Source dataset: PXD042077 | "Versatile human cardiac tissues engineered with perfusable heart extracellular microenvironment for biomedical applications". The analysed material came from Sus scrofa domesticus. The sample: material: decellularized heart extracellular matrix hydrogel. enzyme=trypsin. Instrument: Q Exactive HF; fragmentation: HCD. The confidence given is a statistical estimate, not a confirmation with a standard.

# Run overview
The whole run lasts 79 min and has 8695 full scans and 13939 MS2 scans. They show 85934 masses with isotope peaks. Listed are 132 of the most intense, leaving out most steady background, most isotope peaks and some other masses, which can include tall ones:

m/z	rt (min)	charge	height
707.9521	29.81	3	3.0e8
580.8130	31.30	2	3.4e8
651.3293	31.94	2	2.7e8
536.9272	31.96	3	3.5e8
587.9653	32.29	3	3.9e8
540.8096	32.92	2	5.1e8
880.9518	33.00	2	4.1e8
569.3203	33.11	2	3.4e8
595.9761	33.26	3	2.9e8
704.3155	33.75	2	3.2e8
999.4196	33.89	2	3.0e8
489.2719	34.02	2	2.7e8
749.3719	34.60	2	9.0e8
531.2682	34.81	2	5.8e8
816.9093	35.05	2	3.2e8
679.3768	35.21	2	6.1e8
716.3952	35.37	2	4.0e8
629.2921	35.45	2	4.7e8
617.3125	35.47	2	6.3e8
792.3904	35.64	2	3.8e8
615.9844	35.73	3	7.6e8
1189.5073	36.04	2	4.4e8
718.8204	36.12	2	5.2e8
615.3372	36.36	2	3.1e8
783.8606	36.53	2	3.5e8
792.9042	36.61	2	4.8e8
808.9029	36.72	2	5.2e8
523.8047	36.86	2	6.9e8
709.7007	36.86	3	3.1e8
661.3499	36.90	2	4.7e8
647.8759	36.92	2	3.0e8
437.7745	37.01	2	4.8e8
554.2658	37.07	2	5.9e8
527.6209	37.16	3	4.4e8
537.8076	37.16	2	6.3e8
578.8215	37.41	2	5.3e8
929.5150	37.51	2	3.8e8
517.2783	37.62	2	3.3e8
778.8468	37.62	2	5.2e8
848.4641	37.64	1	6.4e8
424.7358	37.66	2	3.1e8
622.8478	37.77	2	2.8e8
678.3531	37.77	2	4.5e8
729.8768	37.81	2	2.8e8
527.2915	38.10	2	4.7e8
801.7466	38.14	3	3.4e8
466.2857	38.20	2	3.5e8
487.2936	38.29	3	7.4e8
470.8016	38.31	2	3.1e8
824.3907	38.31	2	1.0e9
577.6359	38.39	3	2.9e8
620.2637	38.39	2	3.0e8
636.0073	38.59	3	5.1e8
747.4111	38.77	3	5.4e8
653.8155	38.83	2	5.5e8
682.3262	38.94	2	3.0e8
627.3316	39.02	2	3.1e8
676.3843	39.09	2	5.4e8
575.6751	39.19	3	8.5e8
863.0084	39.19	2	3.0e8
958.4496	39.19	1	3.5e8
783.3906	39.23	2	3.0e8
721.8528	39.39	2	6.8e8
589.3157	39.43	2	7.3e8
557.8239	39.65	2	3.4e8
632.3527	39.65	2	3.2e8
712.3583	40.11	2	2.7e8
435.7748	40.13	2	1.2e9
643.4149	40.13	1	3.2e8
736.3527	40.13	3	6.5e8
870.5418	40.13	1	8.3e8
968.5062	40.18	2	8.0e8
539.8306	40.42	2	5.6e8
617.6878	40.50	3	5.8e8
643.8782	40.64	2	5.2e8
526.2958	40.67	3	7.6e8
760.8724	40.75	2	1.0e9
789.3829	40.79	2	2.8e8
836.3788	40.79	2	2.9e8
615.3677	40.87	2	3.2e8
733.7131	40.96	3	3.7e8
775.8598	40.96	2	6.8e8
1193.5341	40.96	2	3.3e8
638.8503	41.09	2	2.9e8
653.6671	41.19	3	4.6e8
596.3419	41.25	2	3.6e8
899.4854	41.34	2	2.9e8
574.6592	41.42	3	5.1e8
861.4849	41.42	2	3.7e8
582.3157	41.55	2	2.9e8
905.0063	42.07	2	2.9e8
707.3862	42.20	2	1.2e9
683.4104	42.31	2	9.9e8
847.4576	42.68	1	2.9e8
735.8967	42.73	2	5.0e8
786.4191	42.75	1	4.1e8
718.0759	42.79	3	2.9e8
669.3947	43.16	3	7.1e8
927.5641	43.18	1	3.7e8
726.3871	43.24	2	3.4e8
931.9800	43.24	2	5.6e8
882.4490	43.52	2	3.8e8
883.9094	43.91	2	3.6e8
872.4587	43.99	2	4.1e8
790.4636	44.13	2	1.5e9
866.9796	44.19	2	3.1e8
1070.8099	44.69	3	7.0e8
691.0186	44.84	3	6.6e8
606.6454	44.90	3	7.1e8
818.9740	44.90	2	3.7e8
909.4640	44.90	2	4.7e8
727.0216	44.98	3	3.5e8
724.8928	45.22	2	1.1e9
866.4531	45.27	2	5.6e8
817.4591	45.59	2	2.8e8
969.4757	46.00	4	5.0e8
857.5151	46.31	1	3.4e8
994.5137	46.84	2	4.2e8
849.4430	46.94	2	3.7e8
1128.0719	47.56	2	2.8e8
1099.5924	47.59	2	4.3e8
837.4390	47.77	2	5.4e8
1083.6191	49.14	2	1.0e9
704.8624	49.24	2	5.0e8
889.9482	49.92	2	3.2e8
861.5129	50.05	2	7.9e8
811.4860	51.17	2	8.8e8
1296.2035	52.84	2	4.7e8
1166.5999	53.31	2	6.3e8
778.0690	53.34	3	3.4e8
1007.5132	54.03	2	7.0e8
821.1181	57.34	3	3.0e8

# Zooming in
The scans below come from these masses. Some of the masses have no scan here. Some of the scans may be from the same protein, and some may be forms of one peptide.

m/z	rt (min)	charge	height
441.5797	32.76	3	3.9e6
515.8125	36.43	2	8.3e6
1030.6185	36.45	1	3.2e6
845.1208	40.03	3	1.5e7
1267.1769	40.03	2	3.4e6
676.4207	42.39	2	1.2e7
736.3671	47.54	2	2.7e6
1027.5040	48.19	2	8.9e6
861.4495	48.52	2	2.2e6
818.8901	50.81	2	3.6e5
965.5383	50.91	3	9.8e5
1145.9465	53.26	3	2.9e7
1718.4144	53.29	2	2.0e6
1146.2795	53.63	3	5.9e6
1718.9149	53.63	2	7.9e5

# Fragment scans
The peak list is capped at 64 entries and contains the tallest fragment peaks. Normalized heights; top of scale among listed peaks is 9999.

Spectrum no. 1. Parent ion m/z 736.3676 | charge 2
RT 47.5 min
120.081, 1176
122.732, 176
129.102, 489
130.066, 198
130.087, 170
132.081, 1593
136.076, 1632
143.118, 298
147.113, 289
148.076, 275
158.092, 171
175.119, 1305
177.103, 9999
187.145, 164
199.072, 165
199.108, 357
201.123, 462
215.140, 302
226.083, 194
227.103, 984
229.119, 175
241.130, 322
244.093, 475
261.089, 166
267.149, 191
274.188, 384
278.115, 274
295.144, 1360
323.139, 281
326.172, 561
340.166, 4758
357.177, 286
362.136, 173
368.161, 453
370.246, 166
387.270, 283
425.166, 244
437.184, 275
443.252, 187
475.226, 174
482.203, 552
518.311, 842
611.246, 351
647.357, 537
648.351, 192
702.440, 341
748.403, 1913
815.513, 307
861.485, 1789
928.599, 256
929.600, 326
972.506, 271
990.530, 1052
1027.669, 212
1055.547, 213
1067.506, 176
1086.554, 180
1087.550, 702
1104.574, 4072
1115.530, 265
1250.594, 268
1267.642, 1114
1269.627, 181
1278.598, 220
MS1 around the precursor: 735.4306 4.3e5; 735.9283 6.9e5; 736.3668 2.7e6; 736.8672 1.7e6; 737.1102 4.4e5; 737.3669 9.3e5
Top candidate: [Carbamidomethyl]-FYNELTEMLVR
Certainty: 80%
Source protein: Programmed cell death 6-interacting protein (PDCD6IP, A0A8D0Q6H0), if the peptide is right
Annotated peaks:
120.081  immonium F
136.076  immonium Y
158.092  y1-NH3
175.119  y1
177.103  a1
187.145  internal LT-CO
215.140  internal LT
226.083  internal NE-H2O
244.093  internal NE
261.089  internal EM
274.188  y2
278.115  internal YN
340.166  a2
357.177  internal NEL
362.136  internal TEM
368.161  b2
370.246  y3-NH3
387.270  y3
475.226  internal LTEM
482.203  b3
518.311  y4
611.246  b4
647.357  y5
748.403  y6
861.485  y7
990.530  y8
1086.554  y9-H2O
1087.550  y9-NH3
1104.574  y9
1267.642  y10

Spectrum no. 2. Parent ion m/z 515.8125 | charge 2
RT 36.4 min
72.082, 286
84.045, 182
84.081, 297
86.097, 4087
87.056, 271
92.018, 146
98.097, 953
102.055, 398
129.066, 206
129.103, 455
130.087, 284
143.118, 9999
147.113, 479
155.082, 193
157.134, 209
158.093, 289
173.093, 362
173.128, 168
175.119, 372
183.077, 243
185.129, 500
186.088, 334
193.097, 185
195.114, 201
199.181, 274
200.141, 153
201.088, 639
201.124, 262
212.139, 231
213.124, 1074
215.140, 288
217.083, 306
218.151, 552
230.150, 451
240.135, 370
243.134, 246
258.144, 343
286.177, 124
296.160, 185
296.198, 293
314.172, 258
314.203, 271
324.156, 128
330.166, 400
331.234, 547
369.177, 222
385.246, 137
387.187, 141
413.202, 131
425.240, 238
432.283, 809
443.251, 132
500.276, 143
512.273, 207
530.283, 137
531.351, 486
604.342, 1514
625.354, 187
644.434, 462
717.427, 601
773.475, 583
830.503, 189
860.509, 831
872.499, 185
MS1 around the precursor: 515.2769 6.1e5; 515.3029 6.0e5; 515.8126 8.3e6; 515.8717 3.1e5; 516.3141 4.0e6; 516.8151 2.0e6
Top candidate: [Carbamidomethyl]-LSEIVTLAK
Certainty: 90%
Source protein: Succinate--CoA ligase [ADP-forming] subunit beta, mitochondrial (SUCLA2, A0A480YBM2)
Annotated peaks:
72.082  immonium V
84.045  immonium E-H2O
84.081  immonium K-NH3
86.097  immonium L/I
102.055  immonium E
129.103  y1-H2O
130.087  y1-NH3
143.118  a1
147.113  y1
157.134  internal LA-CO
185.129  internal LA
200.141  y2-H2O
201.124  y2-NH3
215.140  internal TL
217.083  internal SE
218.151  y2
230.150  a2
240.135  b2-H2O
243.134  internal EI
258.144  b2
286.177  internal TLA
330.166  internal SEI
331.234  y3
369.177  b3-H2O
385.246  internal VTLA
387.187  b3
432.283  y4
443.251  internal EIVT
500.276  b4
531.351  y5
644.434  y6
773.475  y7
860.509  y8

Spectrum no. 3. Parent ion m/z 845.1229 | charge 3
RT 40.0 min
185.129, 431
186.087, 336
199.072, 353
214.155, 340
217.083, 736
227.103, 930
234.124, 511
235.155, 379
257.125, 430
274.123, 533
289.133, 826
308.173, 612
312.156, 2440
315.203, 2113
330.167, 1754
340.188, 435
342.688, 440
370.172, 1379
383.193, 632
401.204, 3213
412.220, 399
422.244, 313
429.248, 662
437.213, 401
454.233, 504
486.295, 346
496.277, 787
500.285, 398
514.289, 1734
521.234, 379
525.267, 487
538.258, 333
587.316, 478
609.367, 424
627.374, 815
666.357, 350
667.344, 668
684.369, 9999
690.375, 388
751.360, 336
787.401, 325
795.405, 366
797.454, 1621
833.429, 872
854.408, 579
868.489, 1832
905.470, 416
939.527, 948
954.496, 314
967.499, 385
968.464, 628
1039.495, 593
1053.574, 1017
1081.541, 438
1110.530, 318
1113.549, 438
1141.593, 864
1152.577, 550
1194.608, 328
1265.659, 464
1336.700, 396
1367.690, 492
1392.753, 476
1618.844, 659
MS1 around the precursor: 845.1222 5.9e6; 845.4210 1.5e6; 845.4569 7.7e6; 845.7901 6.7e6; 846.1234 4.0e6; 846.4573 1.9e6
Top candidate: DTIALLC[Carbamidomethyl]KPEPELNAAIPSANPAK
Certainty: 90%
Source protein: Programmed cell death 6-interacting protein (PDCD6IP, A0A8D0Q6H0)
Annotated peaks:
185.129  internal IA
186.087  internal NA
199.072  b2-H2O
217.083  b2
227.103  internal PE
257.125  internal NAA
274.123  internal LC[Carbamidomethyl]
289.133  internal C[Carbamidomethyl]K
312.156  b3-H2O
315.203  y3
330.167  b3
340.188  internal PEL
342.688  y7++
370.172  internal PSAN
383.193  b4-H2O
401.204  b4
412.220  y4-NH3
429.248  y4
454.233  internal PELN
486.295  a5
496.277  b5-H2O
500.285  y5
514.289  b5
525.267  internal PELNA
587.316  y6
609.367  b6-H2O
627.374  b6
666.357  y7-H2O
667.344  y7-NH3
684.369  y7
787.401  b7
797.454  y8
833.429  b15++
868.489  y9
939.527  y10
1053.574  y11
1141.593  b10
1367.690  b12
1392.753  y14
1618.844  y16

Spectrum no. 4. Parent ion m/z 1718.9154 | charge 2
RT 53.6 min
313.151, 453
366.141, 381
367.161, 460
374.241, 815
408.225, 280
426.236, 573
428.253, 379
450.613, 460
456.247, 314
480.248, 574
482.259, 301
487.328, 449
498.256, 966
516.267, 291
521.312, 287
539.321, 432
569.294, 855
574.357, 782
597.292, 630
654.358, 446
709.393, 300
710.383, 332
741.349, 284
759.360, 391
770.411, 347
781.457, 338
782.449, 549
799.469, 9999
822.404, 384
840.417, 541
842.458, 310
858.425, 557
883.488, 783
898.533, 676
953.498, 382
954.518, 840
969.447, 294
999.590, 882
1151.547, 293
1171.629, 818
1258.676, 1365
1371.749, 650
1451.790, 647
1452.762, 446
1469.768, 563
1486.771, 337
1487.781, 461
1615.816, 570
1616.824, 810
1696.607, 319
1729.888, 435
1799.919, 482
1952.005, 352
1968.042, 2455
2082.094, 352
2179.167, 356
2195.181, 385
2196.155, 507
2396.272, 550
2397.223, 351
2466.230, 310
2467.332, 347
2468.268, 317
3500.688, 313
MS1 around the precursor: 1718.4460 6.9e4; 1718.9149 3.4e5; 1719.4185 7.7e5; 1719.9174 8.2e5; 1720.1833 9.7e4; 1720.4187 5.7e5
Top candidate: EATTLAN[Deamidated]GVLASLNLPAAIEDISGDTVPQSILNK
Certainty: 98%
Source protein: Programmed cell death 6-interacting protein (PDCD6IP, A0A8D0Q6H0)
Annotated peaks:
313.151  internal PQS
374.241  y3
426.236  internal TVPQ
428.253  internal SLNL
482.259  internal PAAIE
487.328  y4
498.256  b5-H2O
516.267  b5
539.321  internal PQSIL
569.294  b6-H2O
574.357  y5
597.292  internal PAAIED
741.349  b8-H2O
759.360  b8
781.457  y7-H2O
782.449  y7-NH3
799.469  y7
840.417  b9-H2O
858.425  b9
898.533  y8
953.498  b10-H2O
999.590  y9
1171.629  y11
1258.676  y12
1371.749  y13
1451.790  b15-H2O
1452.762  b15-NH3
1469.768  b15
1486.771  y14
1487.781  y14 isotope
1615.816  y15
1616.824  y15 isotope
1799.919  y17
1968.042  y19
2179.167  b22
2195.181  y21

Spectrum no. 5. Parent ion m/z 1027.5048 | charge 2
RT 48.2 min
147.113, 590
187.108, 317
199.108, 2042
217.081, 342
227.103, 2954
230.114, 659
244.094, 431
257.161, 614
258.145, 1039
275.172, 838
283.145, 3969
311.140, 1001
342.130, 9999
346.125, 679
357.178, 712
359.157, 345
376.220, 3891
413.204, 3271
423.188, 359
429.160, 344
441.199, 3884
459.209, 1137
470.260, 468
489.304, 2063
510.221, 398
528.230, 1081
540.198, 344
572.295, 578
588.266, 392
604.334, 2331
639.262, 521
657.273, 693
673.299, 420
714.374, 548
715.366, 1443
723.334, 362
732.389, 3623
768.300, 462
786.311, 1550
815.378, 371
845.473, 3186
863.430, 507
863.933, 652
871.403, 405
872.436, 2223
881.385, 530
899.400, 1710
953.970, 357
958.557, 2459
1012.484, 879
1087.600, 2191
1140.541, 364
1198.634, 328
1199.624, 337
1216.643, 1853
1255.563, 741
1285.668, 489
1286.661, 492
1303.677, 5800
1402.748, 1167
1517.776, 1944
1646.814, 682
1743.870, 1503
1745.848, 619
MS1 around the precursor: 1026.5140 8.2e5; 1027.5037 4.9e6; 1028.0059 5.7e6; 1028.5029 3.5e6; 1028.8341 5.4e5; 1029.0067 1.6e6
Top candidate: FYPEDVSEELIQDITQK
Certainty: 99%
Source protein: Ezrin (A0A480UUL9)
Annotated peaks:
147.113  y1
187.108  internal VS
199.108  internal PE-CO
217.081  internal SE
227.103  internal PE
230.114  internal TQ
244.094  internal QD
257.161  y2-H2O
258.145  y2-NH3
275.172  y2
283.145  a2
311.140  b2
342.130  internal PED
346.125  internal SEE
357.178  internal IQD
376.220  y3
441.199  internal PEDV
459.209  internal SEEL
470.260  internal LIQD
489.304  y4
528.230  internal PEDVS
604.334  y5
657.273  internal PEDVSE
714.374  y6-H2O
715.366  y6-NH3
732.389  y6
845.473  y7
863.430  y15-H2O++
863.933  y15-H2O++ isotope
872.436  y15++
953.970  y16++
958.557  y8
1087.600  y9
1198.634  y10-H2O
1199.624  y10-NH3
1216.643  y10
1285.668  y11-H2O
1286.661  y11-NH3
1303.677  y11
1402.748  y12
1517.776  y13
1646.814  y14
1743.870  y15

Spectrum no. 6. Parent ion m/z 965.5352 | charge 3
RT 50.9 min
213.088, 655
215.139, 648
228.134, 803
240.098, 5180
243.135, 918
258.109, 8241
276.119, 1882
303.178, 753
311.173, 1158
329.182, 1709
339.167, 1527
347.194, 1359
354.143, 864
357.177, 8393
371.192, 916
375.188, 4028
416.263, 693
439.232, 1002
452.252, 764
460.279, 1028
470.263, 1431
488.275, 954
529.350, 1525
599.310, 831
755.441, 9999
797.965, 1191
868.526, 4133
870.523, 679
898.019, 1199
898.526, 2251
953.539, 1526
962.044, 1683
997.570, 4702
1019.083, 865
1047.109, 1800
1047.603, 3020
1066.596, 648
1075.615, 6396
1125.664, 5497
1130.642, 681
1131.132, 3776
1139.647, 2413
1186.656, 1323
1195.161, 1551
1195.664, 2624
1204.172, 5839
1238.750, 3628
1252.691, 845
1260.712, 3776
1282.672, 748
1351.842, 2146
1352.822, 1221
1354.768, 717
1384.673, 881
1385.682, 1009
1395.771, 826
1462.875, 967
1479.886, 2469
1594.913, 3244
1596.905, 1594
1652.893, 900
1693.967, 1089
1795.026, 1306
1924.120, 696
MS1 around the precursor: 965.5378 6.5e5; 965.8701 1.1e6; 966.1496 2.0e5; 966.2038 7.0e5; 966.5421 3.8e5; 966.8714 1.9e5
Top candidate: STSVIEQGGIQTVDQLIKELPELLQR
Certainty: 99%
Source protein: Programmed cell death 6-interacting protein (PDCD6IP, A0A8D0Q6H0)
Annotated peaks:
215.139  internal IE-CO
228.134  internal GGI
243.135  internal IE
258.109  b3-H2O
276.119  b3
303.178  y2
311.173  internal QTV-H2O
329.182  internal QTV
347.194  a4
357.177  b4-H2O
371.192  internal IEQ
375.188  b4
416.263  y3
460.279  a5
470.263  b5-H2O
488.275  b5
529.350  y4
599.310  b6-H2O
755.441  y6
797.965  y13++
868.526  y7
898.019  y15++
898.526  y15++ isotope
953.539  y16-NH3++
962.044  y16++
997.570  y8
1047.109  y18++
1047.603  y18++ isotope
1066.596  y19-H2O++
1075.615  y19++
1125.664  y9
1130.642  y20-H2O++
1131.132  y20-NH3++
1139.647  y20++
1195.161  y21-H2O++
1195.664  y21-NH3++
1204.172  y21++
1238.750  y10
1260.712  y22++
1282.672  b13-H2O
1351.842  y11
1395.771  y25-NH3++
1462.875  y12-NH3
1479.886  y12
1594.913  y13
1693.967  y14
1795.026  y15

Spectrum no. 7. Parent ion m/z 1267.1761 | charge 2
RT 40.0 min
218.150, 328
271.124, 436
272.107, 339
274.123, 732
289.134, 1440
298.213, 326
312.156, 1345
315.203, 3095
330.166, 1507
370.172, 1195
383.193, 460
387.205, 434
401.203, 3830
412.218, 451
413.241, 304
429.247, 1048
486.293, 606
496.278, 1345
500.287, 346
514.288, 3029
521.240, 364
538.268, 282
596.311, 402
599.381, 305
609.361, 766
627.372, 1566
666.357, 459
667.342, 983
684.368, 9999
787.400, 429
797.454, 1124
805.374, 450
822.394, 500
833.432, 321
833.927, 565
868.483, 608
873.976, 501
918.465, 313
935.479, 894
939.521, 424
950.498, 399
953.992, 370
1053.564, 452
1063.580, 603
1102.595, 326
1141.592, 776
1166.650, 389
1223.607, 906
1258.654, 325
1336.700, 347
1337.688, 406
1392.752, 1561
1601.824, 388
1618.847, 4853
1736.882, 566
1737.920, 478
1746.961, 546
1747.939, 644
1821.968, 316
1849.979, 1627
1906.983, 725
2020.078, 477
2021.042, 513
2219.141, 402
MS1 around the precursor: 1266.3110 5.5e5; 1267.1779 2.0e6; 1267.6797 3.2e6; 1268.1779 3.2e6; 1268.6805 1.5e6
The same neutral mass as scan 3, in a different charge state and at about the same time. The peaks in common include that scan's y5, y7, y8, y9, y10, y11, y14 and y16.
Top candidate: DTIALLC[Carbamidomethyl]KPEPELNAAIPSANPAK
Certainty: 99%
Source protein: Programmed cell death 6-interacting protein (PDCD6IP, A0A8D0Q6H0)
Annotated peaks:
218.150  y2
274.123  internal LC[Carbamidomethyl]
289.134  internal C[Carbamidomethyl]K
298.213  internal IAL
312.156  b3-H2O
315.203  y3
330.166  b3
370.172  internal PSAN
383.193  b4-H2O
387.205  internal LLC[Carbamidomethyl]
401.203  b4
412.218  y4-NH3
429.247  y4
486.293  a5
496.278  b5-H2O
500.287  y5
514.288  b5
599.381  a6
609.361  b6-H2O
627.372  b6
666.357  y7-H2O
667.342  y7-NH3
684.368  y7
787.400  b7
797.454  y8
833.432  b15++
833.927  b15++ isotope
868.483  y9
873.976  y17++
939.521  y10
953.992  y18++
1053.564  y11
1102.595  y21++
1141.592  b10
1166.650  y12
1258.654  p-NH3++
1392.752  y14
1601.824  y16-NH3
1618.847  y16
1736.882  b16
1849.979  b17
1906.983  y18
2020.078  y19
2219.141  b21

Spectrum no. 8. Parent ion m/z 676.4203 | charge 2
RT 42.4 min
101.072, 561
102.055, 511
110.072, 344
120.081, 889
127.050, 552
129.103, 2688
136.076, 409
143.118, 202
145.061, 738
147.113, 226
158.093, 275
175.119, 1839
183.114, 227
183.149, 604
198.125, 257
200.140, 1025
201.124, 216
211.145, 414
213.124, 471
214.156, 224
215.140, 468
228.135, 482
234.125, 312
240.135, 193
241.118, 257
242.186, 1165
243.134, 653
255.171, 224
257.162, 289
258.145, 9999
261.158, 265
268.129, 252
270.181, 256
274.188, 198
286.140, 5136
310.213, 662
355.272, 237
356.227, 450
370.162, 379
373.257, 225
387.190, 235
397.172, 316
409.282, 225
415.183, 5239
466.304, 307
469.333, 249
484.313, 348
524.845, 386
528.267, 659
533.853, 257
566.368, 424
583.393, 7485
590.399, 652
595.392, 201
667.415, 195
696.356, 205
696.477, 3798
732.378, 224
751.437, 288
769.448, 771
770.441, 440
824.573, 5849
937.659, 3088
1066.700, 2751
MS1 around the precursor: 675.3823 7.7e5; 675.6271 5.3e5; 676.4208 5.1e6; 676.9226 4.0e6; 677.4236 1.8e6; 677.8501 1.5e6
Top candidate: [Carbamidomethyl]-DLEIKIPIVVR
Certainty: 85%
Alternatives: D[Carbamidomethyl]LEIKIPIVVR (5%)
Too few site-determining ions to place the modification firmly.
Source protein: Succinate--CoA ligase [ADP-forming] subunit beta, mitochondrial (SUCLA2, A0A480YBM2)
Annotated peaks, taking the likeliest candidate:
102.055  immonium E
145.061  a1
158.093  y1-NH3
175.119  y1
183.149  internal IP-CO
211.145  internal IP
215.140  internal LE-CO
242.186  internal IK
243.134  internal LE
257.162  y2-NH3
258.145  a2
268.129  b2-H2O
274.188  y2
286.140  b2
310.213  internal PIV
355.272  internal IKI
356.227  y3-NH3
373.257  y3
387.190  a3
397.172  b3-H2O
409.282  internal PIVV
415.183  b3
469.333  y8++
484.313  internal LEIK
524.845  y9-H2O++
528.267  b4
533.853  y9++
566.368  y5-NH3
583.393  y5
590.399  y10++
667.415  p-H2O++
696.477  y6
751.437  b6-H2O
769.448  b6
824.573  y7
937.659  y8
1066.700  y9

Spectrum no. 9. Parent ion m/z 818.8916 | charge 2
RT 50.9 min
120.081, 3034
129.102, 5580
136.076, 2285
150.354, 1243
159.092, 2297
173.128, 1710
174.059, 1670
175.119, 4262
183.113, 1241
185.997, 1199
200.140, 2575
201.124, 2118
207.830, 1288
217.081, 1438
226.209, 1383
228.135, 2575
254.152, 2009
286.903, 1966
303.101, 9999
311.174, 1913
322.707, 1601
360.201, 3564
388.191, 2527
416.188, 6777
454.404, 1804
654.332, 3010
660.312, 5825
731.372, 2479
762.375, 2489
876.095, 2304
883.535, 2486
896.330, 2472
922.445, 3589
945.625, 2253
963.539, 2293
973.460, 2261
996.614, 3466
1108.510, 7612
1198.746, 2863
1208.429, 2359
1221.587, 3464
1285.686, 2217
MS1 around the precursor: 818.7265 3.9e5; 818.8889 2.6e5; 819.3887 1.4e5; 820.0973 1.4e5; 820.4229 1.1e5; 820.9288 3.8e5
Top candidate: [Acetyl]-MELLGEYVGQDGQR
Certainty: 99%
Source protein: EKC/KEOPS complex subunit GON7 (GON7, P0C8B5)
Annotated peaks:
136.076  immonium Y
174.059  b1
175.119  y1
303.101  b2
360.201  y3
388.191  a3
416.188  b3
660.312  y6
922.445  y8
1108.510  y10
1221.587  y11

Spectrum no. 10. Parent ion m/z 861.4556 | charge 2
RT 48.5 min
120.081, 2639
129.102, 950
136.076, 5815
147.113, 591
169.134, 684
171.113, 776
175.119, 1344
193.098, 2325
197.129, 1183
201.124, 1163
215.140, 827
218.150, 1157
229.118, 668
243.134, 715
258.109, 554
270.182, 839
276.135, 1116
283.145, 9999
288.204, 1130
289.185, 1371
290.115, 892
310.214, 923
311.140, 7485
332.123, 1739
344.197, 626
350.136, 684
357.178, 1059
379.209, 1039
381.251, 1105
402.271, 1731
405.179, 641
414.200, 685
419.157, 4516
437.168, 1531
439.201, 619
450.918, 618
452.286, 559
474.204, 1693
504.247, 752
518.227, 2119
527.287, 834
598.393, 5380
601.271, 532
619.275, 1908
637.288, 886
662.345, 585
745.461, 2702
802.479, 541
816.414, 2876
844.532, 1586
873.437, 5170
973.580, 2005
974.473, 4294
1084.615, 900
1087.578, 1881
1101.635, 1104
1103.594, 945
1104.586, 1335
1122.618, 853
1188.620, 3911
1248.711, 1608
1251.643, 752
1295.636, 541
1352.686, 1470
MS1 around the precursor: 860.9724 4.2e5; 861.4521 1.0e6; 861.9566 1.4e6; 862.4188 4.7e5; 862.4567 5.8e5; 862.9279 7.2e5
Top candidate: YFYFQEVFPVLAAK
Certainty: 99%
Source protein: Programmed cell death 6-interacting protein (PDCD6IP, A0A8D0Q6H0)
Annotated peaks:
120.081  immonium F
129.102  y1-H2O
136.076  immonium Y
147.113  y1
169.134  internal PV-CO
197.129  internal PV
201.124  y2-NH3
218.150  y2
229.118  internal EV
258.109  internal QE
276.135  internal FQ
283.145  a2
289.185  y3
310.214  internal PVL
311.140  b2
344.197  internal VFP
357.178  internal QEV
381.251  internal PVLA
402.271  y4
405.179  internal FQE
439.201  internal YFQ
452.286  internal PVLAA
474.204  b3
504.247  internal FQEV
598.393  y6
745.461  y7
844.532  y8
973.580  y9
1084.615  y10-NH3
1101.635  y10
1248.711  y11

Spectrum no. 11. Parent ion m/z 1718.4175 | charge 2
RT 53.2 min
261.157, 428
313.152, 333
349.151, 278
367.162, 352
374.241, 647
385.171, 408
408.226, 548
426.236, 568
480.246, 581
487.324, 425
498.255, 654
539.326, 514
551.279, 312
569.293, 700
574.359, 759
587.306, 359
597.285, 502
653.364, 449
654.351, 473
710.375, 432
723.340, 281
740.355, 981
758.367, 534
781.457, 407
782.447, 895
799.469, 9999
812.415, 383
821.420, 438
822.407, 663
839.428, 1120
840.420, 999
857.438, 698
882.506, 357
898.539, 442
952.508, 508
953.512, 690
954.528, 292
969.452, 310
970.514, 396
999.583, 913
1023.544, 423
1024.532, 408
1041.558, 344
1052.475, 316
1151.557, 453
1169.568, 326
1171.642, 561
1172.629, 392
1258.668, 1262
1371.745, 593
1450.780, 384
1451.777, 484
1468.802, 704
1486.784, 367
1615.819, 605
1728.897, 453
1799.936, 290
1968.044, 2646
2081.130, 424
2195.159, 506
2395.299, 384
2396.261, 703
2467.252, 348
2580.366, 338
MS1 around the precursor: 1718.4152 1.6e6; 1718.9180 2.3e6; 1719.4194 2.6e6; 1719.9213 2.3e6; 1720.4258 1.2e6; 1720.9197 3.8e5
Against scan 4, this peptide measures about 1.00 Da lighter. Shared peaks include scan 4's y11, y12, y13, y14, y15, y17, y19 and y21. Shifted by that mass: scan 4's b8 to 758.367, b9 to 857.438, b15 to 1468.802.
Top candidate: EATTLANGVLASLNLPAAIEDISGDTVPQSILNK
Certainty: 99%
Source protein: Programmed cell death 6-interacting protein (PDCD6IP, A0A8D0Q6H0)
Annotated peaks:
261.157  y2
313.152  internal PQS
374.241  y3
385.171  b4-H2O
426.236  internal TVPQ
487.324  y4
498.255  b5-H2O
569.293  b6-H2O
574.359  y5
587.306  b6
597.285  internal PAAIED
653.364  internal PQSILN
740.355  b8-H2O
758.367  b8
781.457  y7-H2O
782.447  y7-NH3
799.469  y7
839.428  b9-H2O
840.420  b9-NH3
857.438  b9
898.539  y8
952.508  b10-H2O
970.514  b10
999.583  y9
1023.544  b11-H2O
1024.532  b11-NH3
1041.558  b11
1171.642  y11
1258.668  y12
1371.745  y13
1450.780  b15-H2O
1451.777  b15-NH3
1468.802  b15
1486.784  y14
1615.819  y15
1728.897  y16
1799.936  y17
1968.044  y19
2081.130  y20
2195.159  y21
2395.299  y23

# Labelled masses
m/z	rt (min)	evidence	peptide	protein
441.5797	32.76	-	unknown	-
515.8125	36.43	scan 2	[Carbamidomethyl]-LSEIVTLAK	SUCLA2
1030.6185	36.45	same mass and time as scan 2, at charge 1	[Carbamidomethyl]-LSEIVTLAK	SUCLA2
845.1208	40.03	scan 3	DTIALLC[Carbamidomethyl]KPEPELNAAIPSANPAK	PDCD6IP
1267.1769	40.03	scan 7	DTIALLC[Carbamidomethyl]KPEPELNAAIPSANPAK	PDCD6IP
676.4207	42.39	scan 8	[Carbamidomethyl]-DLEIKIPIVVR (site uncertain)	SUCLA2
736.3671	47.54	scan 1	[Carbamidomethyl]-FYNELTEMLVR (uncertain)	PDCD6IP, if the peptide is right
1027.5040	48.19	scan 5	FYPEDVSEELIQDITQK	Ezrin (A0A480UUL9)
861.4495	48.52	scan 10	YFYFQEVFPVLAAK	PDCD6IP
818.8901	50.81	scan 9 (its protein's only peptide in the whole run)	[Acetyl]-MELLGEYVGQDGQR	GON7 (rests on one peptide)
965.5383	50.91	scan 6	STSVIEQGGIQTVDQLIKELPELLQR	PDCD6IP
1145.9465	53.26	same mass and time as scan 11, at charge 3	EATTLANGVLASLNLPAAIEDISGDTVPQSILNK	PDCD6IP
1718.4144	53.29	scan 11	EATTLANGVLASLNLPAAIEDISGDTVPQSILNK	PDCD6IP
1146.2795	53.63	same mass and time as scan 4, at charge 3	EATTLAN[Deamidated]GVLASLNLPAAIEDISGDTVPQSILNK	PDCD6IP
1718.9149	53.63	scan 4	EATTLAN[Deamidated]GVLASLNLPAAIEDISGDTVPQSILNK	PDCD6IP

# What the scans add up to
- Scans 2 and 8: 2 peptides of Succinate--CoA ligase [ADP-forming] subunit beta, mitochondrial (SUCLA2, A0A480YBM2). These scans cover residues 406-416 and 452-460 of its 472 residues.
- Scans 3, 4, 6, 7, 10 and 11: 4 peptides of Programmed cell death 6-interacting protein (PDCD6IP, A0A8D0Q6H0). These scans cover residues 240-253, 392-451 and 523-546 of its 885 residues. Scan 1 may belong here too.